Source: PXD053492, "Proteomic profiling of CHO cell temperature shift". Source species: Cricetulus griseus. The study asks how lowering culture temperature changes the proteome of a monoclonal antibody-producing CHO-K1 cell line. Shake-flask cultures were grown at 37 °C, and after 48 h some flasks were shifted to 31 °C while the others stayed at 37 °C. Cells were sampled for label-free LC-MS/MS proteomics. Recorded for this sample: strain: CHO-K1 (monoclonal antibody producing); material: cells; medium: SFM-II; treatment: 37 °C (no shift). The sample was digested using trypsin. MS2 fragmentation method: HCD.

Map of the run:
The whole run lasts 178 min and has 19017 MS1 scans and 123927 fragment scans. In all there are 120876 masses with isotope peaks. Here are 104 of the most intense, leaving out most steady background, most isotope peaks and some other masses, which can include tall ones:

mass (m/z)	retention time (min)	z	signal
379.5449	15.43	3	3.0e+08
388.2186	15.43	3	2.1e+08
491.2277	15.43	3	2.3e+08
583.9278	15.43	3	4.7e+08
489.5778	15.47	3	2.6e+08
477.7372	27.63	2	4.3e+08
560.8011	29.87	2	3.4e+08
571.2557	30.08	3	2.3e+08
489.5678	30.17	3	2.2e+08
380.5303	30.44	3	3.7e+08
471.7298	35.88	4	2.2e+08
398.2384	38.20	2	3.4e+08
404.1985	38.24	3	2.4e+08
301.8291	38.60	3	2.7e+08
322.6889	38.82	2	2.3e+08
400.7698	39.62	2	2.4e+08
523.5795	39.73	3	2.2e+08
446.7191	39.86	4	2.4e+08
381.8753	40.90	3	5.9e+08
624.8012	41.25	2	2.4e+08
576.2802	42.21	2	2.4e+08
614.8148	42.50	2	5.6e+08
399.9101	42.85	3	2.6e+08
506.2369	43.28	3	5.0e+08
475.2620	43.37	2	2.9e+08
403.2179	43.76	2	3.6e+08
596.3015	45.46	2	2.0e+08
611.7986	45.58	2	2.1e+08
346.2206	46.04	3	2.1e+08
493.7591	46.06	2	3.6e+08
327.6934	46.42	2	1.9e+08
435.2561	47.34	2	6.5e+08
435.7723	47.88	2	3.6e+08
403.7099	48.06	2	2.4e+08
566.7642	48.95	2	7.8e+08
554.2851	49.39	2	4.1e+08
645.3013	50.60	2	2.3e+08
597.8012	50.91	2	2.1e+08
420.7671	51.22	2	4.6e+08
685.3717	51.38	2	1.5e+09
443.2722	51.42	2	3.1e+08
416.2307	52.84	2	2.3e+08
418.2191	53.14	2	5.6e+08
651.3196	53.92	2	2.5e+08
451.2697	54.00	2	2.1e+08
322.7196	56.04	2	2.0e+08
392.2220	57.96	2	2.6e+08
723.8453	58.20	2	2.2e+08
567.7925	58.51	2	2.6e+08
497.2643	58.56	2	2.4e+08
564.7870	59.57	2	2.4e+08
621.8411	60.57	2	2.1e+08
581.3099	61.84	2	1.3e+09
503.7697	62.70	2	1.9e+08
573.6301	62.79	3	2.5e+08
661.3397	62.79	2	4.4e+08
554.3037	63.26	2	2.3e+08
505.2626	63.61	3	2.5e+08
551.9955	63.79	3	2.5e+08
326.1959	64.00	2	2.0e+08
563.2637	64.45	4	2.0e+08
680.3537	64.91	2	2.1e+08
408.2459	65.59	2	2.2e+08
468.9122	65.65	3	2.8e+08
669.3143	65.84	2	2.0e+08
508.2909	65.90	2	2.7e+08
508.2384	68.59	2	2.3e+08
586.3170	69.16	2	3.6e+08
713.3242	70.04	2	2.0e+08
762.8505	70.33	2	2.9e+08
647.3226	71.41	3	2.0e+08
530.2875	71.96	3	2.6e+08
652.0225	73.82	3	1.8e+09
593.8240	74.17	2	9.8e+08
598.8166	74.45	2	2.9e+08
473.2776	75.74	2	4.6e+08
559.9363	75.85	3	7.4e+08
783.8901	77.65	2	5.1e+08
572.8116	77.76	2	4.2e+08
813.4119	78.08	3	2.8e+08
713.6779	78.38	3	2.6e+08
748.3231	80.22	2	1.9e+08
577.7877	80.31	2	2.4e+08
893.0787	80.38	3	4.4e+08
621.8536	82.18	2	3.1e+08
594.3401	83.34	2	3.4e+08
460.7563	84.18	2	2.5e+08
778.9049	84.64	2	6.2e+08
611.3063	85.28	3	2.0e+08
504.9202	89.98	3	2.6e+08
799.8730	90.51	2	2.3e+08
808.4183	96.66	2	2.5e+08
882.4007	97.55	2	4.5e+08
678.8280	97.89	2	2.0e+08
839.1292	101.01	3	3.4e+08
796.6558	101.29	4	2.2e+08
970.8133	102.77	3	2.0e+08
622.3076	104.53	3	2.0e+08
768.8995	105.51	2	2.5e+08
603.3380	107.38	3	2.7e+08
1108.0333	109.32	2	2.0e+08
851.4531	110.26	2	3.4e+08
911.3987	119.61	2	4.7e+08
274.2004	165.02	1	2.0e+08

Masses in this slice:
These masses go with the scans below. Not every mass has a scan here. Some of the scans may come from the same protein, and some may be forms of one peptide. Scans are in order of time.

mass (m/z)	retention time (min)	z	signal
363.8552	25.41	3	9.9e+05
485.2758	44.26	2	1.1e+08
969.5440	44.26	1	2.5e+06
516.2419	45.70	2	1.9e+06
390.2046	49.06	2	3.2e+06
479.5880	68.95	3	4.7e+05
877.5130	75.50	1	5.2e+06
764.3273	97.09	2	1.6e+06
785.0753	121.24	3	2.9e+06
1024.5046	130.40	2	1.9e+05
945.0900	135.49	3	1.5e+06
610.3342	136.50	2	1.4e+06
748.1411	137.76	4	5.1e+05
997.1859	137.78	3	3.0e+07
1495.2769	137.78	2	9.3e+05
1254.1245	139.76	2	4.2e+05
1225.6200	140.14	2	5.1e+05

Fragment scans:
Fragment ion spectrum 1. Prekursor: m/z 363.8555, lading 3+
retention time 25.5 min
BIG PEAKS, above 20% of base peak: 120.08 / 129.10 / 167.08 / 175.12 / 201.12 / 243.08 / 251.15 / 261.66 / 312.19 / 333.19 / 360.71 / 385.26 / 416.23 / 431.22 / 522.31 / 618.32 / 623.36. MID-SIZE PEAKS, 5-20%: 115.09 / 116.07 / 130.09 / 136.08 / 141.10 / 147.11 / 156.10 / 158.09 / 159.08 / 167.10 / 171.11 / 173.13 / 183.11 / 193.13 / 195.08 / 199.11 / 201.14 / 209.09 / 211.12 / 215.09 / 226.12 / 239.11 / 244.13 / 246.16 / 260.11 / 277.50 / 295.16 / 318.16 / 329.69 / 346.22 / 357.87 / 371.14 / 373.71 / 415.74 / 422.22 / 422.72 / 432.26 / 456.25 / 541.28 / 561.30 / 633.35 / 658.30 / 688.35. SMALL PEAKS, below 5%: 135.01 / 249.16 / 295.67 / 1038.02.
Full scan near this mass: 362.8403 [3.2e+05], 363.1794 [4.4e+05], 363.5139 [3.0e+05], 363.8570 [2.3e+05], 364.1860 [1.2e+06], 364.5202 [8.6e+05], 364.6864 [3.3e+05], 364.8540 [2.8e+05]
Fragment ions: 175.12 = y1, 246.16 = y2, 333.19 = y3, 167.10 = y3^2, 432.26 = y4, 561.30 = y5, 618.32 = y6, 373.71 = y7^2, 431.22 = y8^2, 658.30 = b6, 158.09 = y1-NH3, 422.22 = y8-H2O^2, 422.72 = y8-NH3^2, 201.12 = a2
Best candidate: DIDKGEVSAR, probability 99%
Source protein: Elongation factor 2 (EEF2, P09445)

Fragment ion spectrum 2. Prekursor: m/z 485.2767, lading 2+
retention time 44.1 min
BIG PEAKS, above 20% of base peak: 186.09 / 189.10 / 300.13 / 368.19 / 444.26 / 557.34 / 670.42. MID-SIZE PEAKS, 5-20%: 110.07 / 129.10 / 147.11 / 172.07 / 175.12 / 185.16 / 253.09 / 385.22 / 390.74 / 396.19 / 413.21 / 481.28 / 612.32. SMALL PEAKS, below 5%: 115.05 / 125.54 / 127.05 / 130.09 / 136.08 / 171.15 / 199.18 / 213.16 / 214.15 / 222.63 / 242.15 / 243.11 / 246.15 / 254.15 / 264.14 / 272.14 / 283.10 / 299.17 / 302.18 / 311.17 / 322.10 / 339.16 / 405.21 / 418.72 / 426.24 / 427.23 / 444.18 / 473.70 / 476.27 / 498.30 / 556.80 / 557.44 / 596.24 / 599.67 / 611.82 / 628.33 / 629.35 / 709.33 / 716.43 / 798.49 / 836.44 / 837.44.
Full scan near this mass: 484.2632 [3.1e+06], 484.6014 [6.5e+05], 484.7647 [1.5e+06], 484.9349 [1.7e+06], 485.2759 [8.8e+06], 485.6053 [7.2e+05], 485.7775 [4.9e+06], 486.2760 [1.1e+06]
Fragment ions: 175.12 = y1, 246.15 = y2, 444.26 = y4, 557.34 = y5, 670.42 = y6, 798.49 = y7, 115.05 = b2, 172.07 = b3, 300.13 = b4, 413.21 = b5, 426.24 = y4-H2O, 427.23 = y4-NH3, 390.74 = y7-H2O^2, 283.10 = b4-NH3, 396.19 = b5-NH3, 272.14 = a4, 385.22 = a5, 476.27 = prec-H2O^2, 186.09 = GQ internal, 214.15 = QI-CO internal, 242.15 = QI internal, 243.11 = GGQ internal, 299.17 = GQI internal
Best candidate: GGGQIIPTAR, probability 99%
Source protein: Elongation factor 2 (EEF2, P09445)

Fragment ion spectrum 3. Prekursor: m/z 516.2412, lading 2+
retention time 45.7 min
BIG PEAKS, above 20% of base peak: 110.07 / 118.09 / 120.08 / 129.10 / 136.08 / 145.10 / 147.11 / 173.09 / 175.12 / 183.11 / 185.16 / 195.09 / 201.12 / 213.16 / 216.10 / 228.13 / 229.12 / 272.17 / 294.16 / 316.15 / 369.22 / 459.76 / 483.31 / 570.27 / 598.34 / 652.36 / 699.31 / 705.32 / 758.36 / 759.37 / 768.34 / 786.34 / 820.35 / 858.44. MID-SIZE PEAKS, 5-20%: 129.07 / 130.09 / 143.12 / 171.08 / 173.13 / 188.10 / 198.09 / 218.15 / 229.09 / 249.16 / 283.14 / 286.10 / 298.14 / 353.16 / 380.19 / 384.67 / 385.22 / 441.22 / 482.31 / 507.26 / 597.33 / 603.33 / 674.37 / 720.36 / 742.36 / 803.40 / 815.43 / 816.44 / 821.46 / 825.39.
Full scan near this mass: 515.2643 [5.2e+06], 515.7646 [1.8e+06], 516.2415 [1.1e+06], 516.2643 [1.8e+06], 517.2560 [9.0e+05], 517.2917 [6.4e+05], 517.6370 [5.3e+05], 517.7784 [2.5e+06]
Fragment ions: 118.09 = y1, 195.09 = b2, 294.16 = b3, 441.22 = b4, 570.27 = b5, 699.31 = b6, 786.34 = b7, 228.13 = y2-H2O, 229.12 = y2-NH3, 316.15 = y3-NH3, 768.34 = b7-H2O, 384.67 = b7-H2O^2, 110.07 = immonium H, 120.08 = immonium F
Best candidate: GHVFEESQV, probability 99%
Source protein: Elongation factor 2 (EEF2, P09445)

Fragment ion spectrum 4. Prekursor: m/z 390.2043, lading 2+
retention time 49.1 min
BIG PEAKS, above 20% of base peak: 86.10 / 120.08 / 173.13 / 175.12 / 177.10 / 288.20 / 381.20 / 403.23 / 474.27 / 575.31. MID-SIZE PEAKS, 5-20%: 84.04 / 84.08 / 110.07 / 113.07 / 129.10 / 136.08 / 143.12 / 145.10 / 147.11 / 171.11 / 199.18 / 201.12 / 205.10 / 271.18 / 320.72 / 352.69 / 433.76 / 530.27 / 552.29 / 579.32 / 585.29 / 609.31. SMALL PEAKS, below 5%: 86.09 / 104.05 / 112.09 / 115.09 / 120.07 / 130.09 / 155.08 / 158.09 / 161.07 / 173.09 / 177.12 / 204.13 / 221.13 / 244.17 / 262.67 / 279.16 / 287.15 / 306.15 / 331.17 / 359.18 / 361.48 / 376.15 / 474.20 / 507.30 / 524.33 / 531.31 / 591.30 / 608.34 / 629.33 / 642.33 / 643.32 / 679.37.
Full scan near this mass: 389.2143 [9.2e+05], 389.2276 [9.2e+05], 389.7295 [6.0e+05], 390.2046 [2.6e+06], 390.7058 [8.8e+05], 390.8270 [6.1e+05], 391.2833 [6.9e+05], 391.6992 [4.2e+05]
Fragment ions: 175.12 = y1, 288.20 = y2, 403.23 = y3, 474.27 = y4, 575.31 = y5, 205.10 = b2, 306.15 = b3, 158.09 = y1-NH3, 271.18 = y2-NH3, 279.16 = y5-H2O^2, 352.69 = y6-H2O^2, 474.20 = b5-H2O, 177.10 = a2, 381.20 = prec-H2O^2, 145.10 = TA-CO internal, 155.08 = TA-H2O internal, 173.09 = TA internal, 86.10 = immonium L/I, 112.09 = immonium R-NH3, 120.08 = immonium F
Best candidate: GFTADLR, probability 95%
Source protein: Elongation factor 2 (EEF2, P09445)

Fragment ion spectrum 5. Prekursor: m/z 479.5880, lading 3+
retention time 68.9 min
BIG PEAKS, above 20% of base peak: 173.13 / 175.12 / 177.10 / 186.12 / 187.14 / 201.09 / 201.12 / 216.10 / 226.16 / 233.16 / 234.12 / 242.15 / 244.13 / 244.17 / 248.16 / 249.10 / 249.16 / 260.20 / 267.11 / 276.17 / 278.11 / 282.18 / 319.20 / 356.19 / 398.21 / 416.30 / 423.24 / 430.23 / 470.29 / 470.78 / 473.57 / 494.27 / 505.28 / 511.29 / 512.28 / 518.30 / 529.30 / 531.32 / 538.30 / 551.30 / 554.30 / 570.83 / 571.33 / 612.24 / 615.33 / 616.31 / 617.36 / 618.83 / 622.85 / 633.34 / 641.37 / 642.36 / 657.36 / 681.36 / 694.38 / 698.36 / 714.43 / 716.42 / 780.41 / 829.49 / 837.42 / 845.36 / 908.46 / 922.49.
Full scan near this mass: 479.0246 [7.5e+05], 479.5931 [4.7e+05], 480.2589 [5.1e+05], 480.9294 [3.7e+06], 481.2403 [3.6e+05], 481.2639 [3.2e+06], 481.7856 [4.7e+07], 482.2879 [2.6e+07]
Fragment ions: 248.16 = y2, 319.20 = y3, 505.28 = y4, 633.34 = y5, 780.41 = y6, 837.42 = y7, 908.46 = y8, 244.13 = b2, 430.23 = b4, 529.30 = b5, 657.36 = b7, 615.33 = y5-H2O, 616.31 = y5-NH3, 511.29 = b5-H2O
Best candidate: KDSVVAGFQWATK, probability 99%
Source protein: Elongation factor 2 (EEF2, P09445)

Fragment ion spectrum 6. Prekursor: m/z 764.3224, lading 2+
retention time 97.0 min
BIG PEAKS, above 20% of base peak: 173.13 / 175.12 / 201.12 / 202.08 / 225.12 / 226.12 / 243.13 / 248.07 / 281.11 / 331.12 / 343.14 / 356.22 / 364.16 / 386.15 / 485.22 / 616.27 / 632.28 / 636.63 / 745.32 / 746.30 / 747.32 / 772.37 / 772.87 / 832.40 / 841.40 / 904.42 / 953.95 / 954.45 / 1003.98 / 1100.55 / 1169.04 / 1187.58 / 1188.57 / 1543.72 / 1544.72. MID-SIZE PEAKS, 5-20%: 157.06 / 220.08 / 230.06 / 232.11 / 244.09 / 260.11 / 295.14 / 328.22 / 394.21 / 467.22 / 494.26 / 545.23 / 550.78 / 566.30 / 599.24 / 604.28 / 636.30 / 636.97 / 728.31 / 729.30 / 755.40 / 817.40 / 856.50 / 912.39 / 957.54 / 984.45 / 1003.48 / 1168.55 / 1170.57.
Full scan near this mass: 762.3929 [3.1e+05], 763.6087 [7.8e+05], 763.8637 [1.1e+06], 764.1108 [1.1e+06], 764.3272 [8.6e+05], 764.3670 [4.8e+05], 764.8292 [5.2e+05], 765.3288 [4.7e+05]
Fragment ions: 281.11 = y2, 912.39 = y7, 202.08 = b2, 545.23 = b6, 616.27 = b7, 747.32 = y6-H2O, 599.24 = b7-NH3, 745.32 = b8-H2O, 746.30 = b8-NH3
Best candidate: SNTGGQAFPQC[Carbamidomethyl]VFD, probability 65%
Source protein: Elongation factor 2 (EEF2, P09445), if the peptide is right

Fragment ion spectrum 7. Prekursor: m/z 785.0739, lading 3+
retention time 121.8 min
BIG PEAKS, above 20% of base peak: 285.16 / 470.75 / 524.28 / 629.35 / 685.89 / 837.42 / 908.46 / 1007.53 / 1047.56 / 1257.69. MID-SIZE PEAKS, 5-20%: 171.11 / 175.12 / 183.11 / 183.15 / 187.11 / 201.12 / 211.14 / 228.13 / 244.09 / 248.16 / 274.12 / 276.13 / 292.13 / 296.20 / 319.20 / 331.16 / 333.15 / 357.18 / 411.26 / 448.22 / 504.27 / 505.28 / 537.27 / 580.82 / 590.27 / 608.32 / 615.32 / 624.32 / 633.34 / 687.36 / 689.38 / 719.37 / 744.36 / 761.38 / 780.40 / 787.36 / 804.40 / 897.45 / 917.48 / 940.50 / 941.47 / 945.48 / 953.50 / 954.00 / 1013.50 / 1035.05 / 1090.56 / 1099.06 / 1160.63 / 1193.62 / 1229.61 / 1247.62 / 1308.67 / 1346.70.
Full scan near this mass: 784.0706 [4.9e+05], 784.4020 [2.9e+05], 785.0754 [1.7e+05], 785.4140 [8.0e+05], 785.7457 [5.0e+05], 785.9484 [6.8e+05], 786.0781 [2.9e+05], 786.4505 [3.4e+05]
Against scan 5, this peptide measures about 916.46 Da heavier. The peaks in common include scan 5's y2, y3, y4, y5, y6, y7 and y8. Moved by the same mass: scan 5's b4 to 1346.70 (b12 here).
Fragment ions: 248.16 = y2, 319.20 = y3, 505.28 = y4, 633.34 = y5, 780.40 = y6, 837.42 = y7, 908.46 = y8, 1007.53 = y9, 504.27 = y9^2, 1193.62 = y11, 1308.67 = y12, 953.50 = y17^2, 1035.05 = y18^2, 1099.06 = y19^2, 285.16 = b3, 448.22 = b4, 804.40 = b7, 917.48 = b8, 1247.62 = b11, 624.32 = b11^2, 1346.70 = b12, 615.32 = y5-H2O, 1090.56 = y19-NH3^2, 787.36 = b7-NH3, 1229.61 = b11-H2O, 171.11 = VA internal, 187.11 = SV internal, 228.13 = VQ internal, 244.09 = NE internal, 276.13 = FQ internal, 292.13 = QY internal, 331.16 = KDS internal, 333.15 = GFQ internal, 357.18 = LNE internal, 954.00 = y17^2 13C
Best candidate: GVQYLNEIKDSVVAGFQWATK, probability 99%
Source protein: Elongation factor 2 (EEF2, P09445)
Likely interfering peptide: ISLPLPNFSSLNLR, 2+, precursor 785.95. Ions: 175.12 = y1, 201.12 = b2, 411.26 = b4, 1047.56 = y9, 1160.63 = y10, 1257.69 = y11

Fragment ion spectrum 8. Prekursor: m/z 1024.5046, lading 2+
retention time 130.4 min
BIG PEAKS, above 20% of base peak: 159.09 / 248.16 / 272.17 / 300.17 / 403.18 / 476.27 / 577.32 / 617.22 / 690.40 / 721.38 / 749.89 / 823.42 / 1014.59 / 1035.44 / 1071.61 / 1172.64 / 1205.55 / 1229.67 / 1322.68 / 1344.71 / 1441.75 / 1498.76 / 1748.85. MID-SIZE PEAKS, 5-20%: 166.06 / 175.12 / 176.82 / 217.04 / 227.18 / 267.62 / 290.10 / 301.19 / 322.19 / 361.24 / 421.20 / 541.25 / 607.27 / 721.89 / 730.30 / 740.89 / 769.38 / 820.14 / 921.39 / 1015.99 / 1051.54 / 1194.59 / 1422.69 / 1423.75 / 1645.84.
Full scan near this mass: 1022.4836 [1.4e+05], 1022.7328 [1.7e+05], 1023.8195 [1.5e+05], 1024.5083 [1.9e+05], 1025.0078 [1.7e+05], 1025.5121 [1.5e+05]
Fragment ions: 248.16 = y2, 361.24 = y3, 476.27 = y4, 577.32 = y5, 690.40 = y6, 1014.59 = y9, 1071.61 = y10, 1172.64 = y11, 1229.67 = y12, 1344.71 = y13, 1441.75 = y14, 721.38 = y14^2, 1498.76 = y15, 749.89 = y15^2, 1645.84 = y16, 823.42 = y16^2, 1748.85 = y17, 300.17 = b2, 403.18 = b3, 607.27 = b5, 1423.75 = y14-H2O, 740.89 = y15-H2O^2, 272.17 = a2, 1015.99 = prec-NH3^2, 227.18 = IL internal, 290.10 = WC internal, 159.09 = immonium W
Best candidate: IWCFGPDGTGPNILTDITK, probability 99%
Source protein: Elongation factor 2 (EEF2, P09445)

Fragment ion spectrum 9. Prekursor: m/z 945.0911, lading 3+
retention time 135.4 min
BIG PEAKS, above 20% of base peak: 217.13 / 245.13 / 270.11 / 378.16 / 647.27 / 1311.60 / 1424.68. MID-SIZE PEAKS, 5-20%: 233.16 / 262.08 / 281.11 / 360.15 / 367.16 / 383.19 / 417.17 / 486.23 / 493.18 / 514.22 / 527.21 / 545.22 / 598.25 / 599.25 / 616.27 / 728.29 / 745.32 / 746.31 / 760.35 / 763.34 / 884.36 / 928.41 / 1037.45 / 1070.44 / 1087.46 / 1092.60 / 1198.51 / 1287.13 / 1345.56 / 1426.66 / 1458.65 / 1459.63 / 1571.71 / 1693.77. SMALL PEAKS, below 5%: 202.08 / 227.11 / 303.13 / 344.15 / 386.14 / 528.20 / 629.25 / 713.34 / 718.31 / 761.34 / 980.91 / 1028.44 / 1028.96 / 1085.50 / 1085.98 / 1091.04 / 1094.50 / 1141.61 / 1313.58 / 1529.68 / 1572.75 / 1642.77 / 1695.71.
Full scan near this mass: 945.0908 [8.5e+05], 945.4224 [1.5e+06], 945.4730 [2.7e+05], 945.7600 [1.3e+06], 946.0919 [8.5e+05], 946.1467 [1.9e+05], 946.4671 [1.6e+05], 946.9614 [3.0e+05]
Fragment ions: 281.11 = y2, 378.16 = y3, 493.18 = y4, 647.27 = y6, 760.35 = y7, 202.08 = b2, 303.13 = b3, 360.15 = b4, 417.17 = b5, 545.22 = b6, 616.27 = b7, 763.34 = b8, 980.91 = b17^2, 1037.45 = b18^2, 629.25 = y6-H2O, 527.21 = b6-H2O, 528.20 = b6-NH3, 598.25 = b7-H2O, 599.25 = b7-NH3, 745.32 = b8-H2O, 746.31 = b8-NH3, 1028.44 = b18-H2O^2, 1028.96 = b18-NH3^2, 1085.50 = b19-NH3^2, 217.13 = FP-CO internal, 245.13 = FP internal, 270.11 = PGD internal, 344.15 = TGGQ internal, 367.16 = PGDP internal, 383.19 = LPGD internal, 386.14 = PQC[Carbamidomethyl] internal, 514.22 = PGDPF internal
Best candidate: SNTGGQAFPQC[Carbamidomethyl]VFDHWQILPGDPFD, probability 99%
Source protein: Elongation factor 2 (EEF2, P09445)

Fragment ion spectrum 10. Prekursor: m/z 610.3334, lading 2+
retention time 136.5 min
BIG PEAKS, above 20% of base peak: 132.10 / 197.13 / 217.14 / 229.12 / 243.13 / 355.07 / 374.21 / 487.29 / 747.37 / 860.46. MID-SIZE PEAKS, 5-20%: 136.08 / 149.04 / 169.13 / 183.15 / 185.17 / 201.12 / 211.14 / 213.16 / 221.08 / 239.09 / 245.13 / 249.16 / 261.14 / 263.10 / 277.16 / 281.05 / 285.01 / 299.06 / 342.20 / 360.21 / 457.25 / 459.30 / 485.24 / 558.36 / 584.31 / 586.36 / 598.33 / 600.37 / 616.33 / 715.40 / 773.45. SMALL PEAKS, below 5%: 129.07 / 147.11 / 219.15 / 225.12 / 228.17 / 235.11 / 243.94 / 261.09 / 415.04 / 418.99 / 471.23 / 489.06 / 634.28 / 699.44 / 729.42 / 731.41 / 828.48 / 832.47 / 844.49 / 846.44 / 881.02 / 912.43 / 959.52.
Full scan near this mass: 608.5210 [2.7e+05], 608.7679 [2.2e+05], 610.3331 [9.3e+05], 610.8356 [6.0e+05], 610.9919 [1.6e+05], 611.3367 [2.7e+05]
Fragment ions: 132.10 = y1, 261.14 = y2, 360.21 = y3, 245.13 = b2, 471.23 = b4, 584.31 = b5, 747.37 = b6, 860.46 = b7, 959.52 = b8, 243.13 = y2-H2O, 342.20 = y3-H2O, 828.48 = y7-H2O, 217.14 = a2, 832.47 = a7, 487.29 = PIYL internal, 586.36 = PIYLV internal, 715.40 = PIYLVE internal, 136.08 = immonium Y
Best candidate: LMEPIYLVEI, probability 99%
Source protein: Elongation factor 2 (EEF2, P09445)

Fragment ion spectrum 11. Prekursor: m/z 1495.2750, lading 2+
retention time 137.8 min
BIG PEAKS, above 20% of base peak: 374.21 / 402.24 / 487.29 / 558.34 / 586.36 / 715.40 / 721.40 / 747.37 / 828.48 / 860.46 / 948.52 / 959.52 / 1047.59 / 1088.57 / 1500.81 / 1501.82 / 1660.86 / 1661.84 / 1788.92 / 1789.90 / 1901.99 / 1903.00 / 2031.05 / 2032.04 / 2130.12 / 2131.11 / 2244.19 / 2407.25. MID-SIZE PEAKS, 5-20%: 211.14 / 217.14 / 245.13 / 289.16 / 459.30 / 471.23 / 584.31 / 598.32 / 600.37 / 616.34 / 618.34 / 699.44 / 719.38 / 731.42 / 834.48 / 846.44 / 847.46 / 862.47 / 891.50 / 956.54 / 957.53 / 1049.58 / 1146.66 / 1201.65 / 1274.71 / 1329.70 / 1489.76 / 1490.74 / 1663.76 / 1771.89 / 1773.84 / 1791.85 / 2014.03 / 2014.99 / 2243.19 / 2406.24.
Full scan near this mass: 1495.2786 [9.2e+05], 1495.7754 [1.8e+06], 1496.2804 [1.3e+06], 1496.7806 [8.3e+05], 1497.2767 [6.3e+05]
Compared with scan 10, the neutral mass is about 1769.88 Da heavier. Recurring here: scan 10's b2, b4, b5, b6, b7 and b8. Shifted by that mass: scan 10's y1 to 1901.99 (y17 here), y2 to 2031.05 (y18 here), y3 to 2130.12 (y19 here).
Fragment ions: 289.16 = y2, 402.24 = y3, 558.34 = y5, 721.40 = y6, 834.48 = y7, 891.50 = y8, 948.52 = y9, 1047.59 = y10, 1146.66 = y11, 1274.71 = y12, 1500.81 = y14, 1660.86 = y15, 1788.92 = y16, 1901.99 = y17, 2031.05 = y18, 2130.12 = y19, 2243.19 = y20, 2406.24 = y21, 245.13 = b2, 471.23 = b4, 584.31 = b5, 747.37 = b6, 860.46 = b7, 959.52 = b8, 1088.57 = b9, 1201.65 = b10, 1329.70 = b11, 1489.76 = b12, 1771.89 = y16-NH3, 217.14 = a2, 719.38 = a6, 211.14 = PI internal, 487.29 = PIYL internal, 586.36 = PIYLV internal, 715.40 = PIYLVE internal, 1501.82 = y14 13C, 1903.00 = y17 13C, 2032.04 = y18 13C, 2131.11 = y19 13C
Best candidate: LMEPIYLVEIQC[Carbamidomethyl]PEQVVGGIYGVLNR, probability 99%
Source protein: Elongation factor 2 (EEF2, P09445)

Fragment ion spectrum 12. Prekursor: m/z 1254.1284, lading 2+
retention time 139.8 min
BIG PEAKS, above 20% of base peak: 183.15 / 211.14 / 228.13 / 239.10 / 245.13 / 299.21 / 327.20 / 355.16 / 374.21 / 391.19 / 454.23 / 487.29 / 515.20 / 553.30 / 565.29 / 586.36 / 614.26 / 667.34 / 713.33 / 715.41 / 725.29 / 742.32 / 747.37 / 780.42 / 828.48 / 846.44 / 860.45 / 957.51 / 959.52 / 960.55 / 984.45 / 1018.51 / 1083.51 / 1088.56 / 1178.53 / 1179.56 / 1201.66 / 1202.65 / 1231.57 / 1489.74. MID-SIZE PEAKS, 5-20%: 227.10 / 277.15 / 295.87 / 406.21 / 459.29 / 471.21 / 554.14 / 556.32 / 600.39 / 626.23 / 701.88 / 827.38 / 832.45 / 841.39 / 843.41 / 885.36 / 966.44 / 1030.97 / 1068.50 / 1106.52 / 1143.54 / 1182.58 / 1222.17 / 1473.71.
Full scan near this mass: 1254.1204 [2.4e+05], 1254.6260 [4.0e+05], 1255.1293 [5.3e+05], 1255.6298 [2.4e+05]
Relative to scan 11, the neutral mass is about 482.29 Da lighter. Shared peaks include scan 11's b2, b6, b7, b8, b9, b10 and b12. Moved by the same mass: scan 11's y6 to 239.10 (y2 here), y10 to 565.29 (y6 here), y14 to 1018.51 (y10 here).
Fragment ions: 239.10 = y2, 565.29 = y6, 1018.51 = y10, 1178.53 = y11, 245.13 = b2, 747.37 = b6, 860.45 = b7, 959.52 = b8, 1088.56 = b9, 1201.66 = b10, 1489.74 = b12, 391.19 = y4-H2O, 228.13 = GGI internal, 327.20 = QVV internal, 355.16 = PEQ internal, 454.23 = PEQV internal, 487.29 = PIYL internal, 553.30 = PEQVV internal, 586.36 = PIYLV internal
Best candidate: LMEPIYLVEIQC[Carbamidomethyl]PEQVVGGIYG, probability 90%
Source protein: Elongation factor 2 (EEF2, P09445)

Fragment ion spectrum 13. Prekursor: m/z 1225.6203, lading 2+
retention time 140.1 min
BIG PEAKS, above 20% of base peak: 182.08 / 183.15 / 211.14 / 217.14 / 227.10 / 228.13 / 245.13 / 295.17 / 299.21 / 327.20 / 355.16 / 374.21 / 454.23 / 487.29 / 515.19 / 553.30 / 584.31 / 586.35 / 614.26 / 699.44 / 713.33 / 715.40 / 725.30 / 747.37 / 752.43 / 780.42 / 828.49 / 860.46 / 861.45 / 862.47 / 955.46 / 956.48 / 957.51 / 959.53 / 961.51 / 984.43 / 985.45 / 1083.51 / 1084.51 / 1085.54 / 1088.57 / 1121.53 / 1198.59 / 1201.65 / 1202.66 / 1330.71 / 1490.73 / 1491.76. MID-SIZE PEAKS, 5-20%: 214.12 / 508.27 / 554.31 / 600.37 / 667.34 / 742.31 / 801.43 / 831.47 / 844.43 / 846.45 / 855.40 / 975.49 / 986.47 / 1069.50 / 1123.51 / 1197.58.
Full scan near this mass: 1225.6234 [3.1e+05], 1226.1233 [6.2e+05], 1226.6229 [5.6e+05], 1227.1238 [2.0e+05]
Relative to scan 12, the neutral mass is about 57.02 Da lighter. The peaks in common include scan 12's b2, b6, b7, b8, b9 and b10. Moved by the same mass: that scan's y2 to 182.08 (y1 here), y6 to 508.27 (y5 here), y10 to 961.51 (y9 here), y11 to 1121.53 (y10 here).
Fragment ions: 182.08 = y1, 295.17 = y2, 508.27 = y5, 961.51 = y9, 1121.53 = y10, 245.13 = b2, 584.31 = b5, 747.37 = b6, 860.46 = b7, 959.53 = b8, 1088.57 = b9, 1201.65 = b10, 217.14 = a2, 214.12 = VGG internal, 228.13 = GGI internal, 327.20 = QVV internal, 355.16 = PEQ internal, 454.23 = PEQV internal, 487.29 = PIYL internal, 515.19 = QC[Carbamidomethyl]PE internal, 553.30 = PEQVV internal, 715.40 = PIYLVE internal, 1202.66 = b10 13C
Best candidate: LMEPIYLVEIQC[Carbamidomethyl]PEQVVGGIY, probability 99%
Source protein: Elongation factor 2 (EEF2, P09445)

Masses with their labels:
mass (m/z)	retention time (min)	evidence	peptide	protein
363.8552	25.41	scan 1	DIDKGEVSAR	EEF2
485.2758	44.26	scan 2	GGGQIIPTAR	EEF2
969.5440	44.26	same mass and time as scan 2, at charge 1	GGGQIIPTAR	EEF2
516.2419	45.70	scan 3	GHVFEESQV	EEF2
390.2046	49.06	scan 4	GFTADLR	EEF2
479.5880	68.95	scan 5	KDSVVAGFQWATK	EEF2
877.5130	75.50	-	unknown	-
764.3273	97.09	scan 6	SNTGGQAFPQC[Carbamidomethyl]VFD (uncertain)	EEF2, if the peptide is right
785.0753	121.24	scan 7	GVQYLNEIKDSVVAGFQWATK	EEF2
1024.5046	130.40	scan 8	IWCFGPDGTGPNILTDITK	EEF2
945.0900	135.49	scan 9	SNTGGQAFPQC[Carbamidomethyl]VFDHWQILPGDPFD	EEF2
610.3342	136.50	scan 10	LMEPIYLVEI	EEF2
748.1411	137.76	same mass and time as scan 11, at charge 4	LMEPIYLVEIQC[Carbamidomethyl]PEQVVGGIYGVLNR	EEF2
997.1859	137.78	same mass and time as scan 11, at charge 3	LMEPIYLVEIQC[Carbamidomethyl]PEQVVGGIYGVLNR	EEF2
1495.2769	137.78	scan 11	LMEPIYLVEIQC[Carbamidomethyl]PEQVVGGIYGVLNR	EEF2
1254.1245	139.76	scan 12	LMEPIYLVEIQC[Carbamidomethyl]PEQVVGGIYG	EEF2
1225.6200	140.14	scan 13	LMEPIYLVEIQC[Carbamidomethyl]PEQVVGGIY	EEF2

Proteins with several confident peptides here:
- Scans 1, 2, 3, 4, 5, 7, 8, 9, 10, 11, 12 and 13: 12 peptides of Elongation factor 2 (EEF2, P09445). These scans cover residues 616-625, 649-688, 717-726, 740-765, 768-776 and 795-826 of its 858 residues. Scan 6 may belong here too.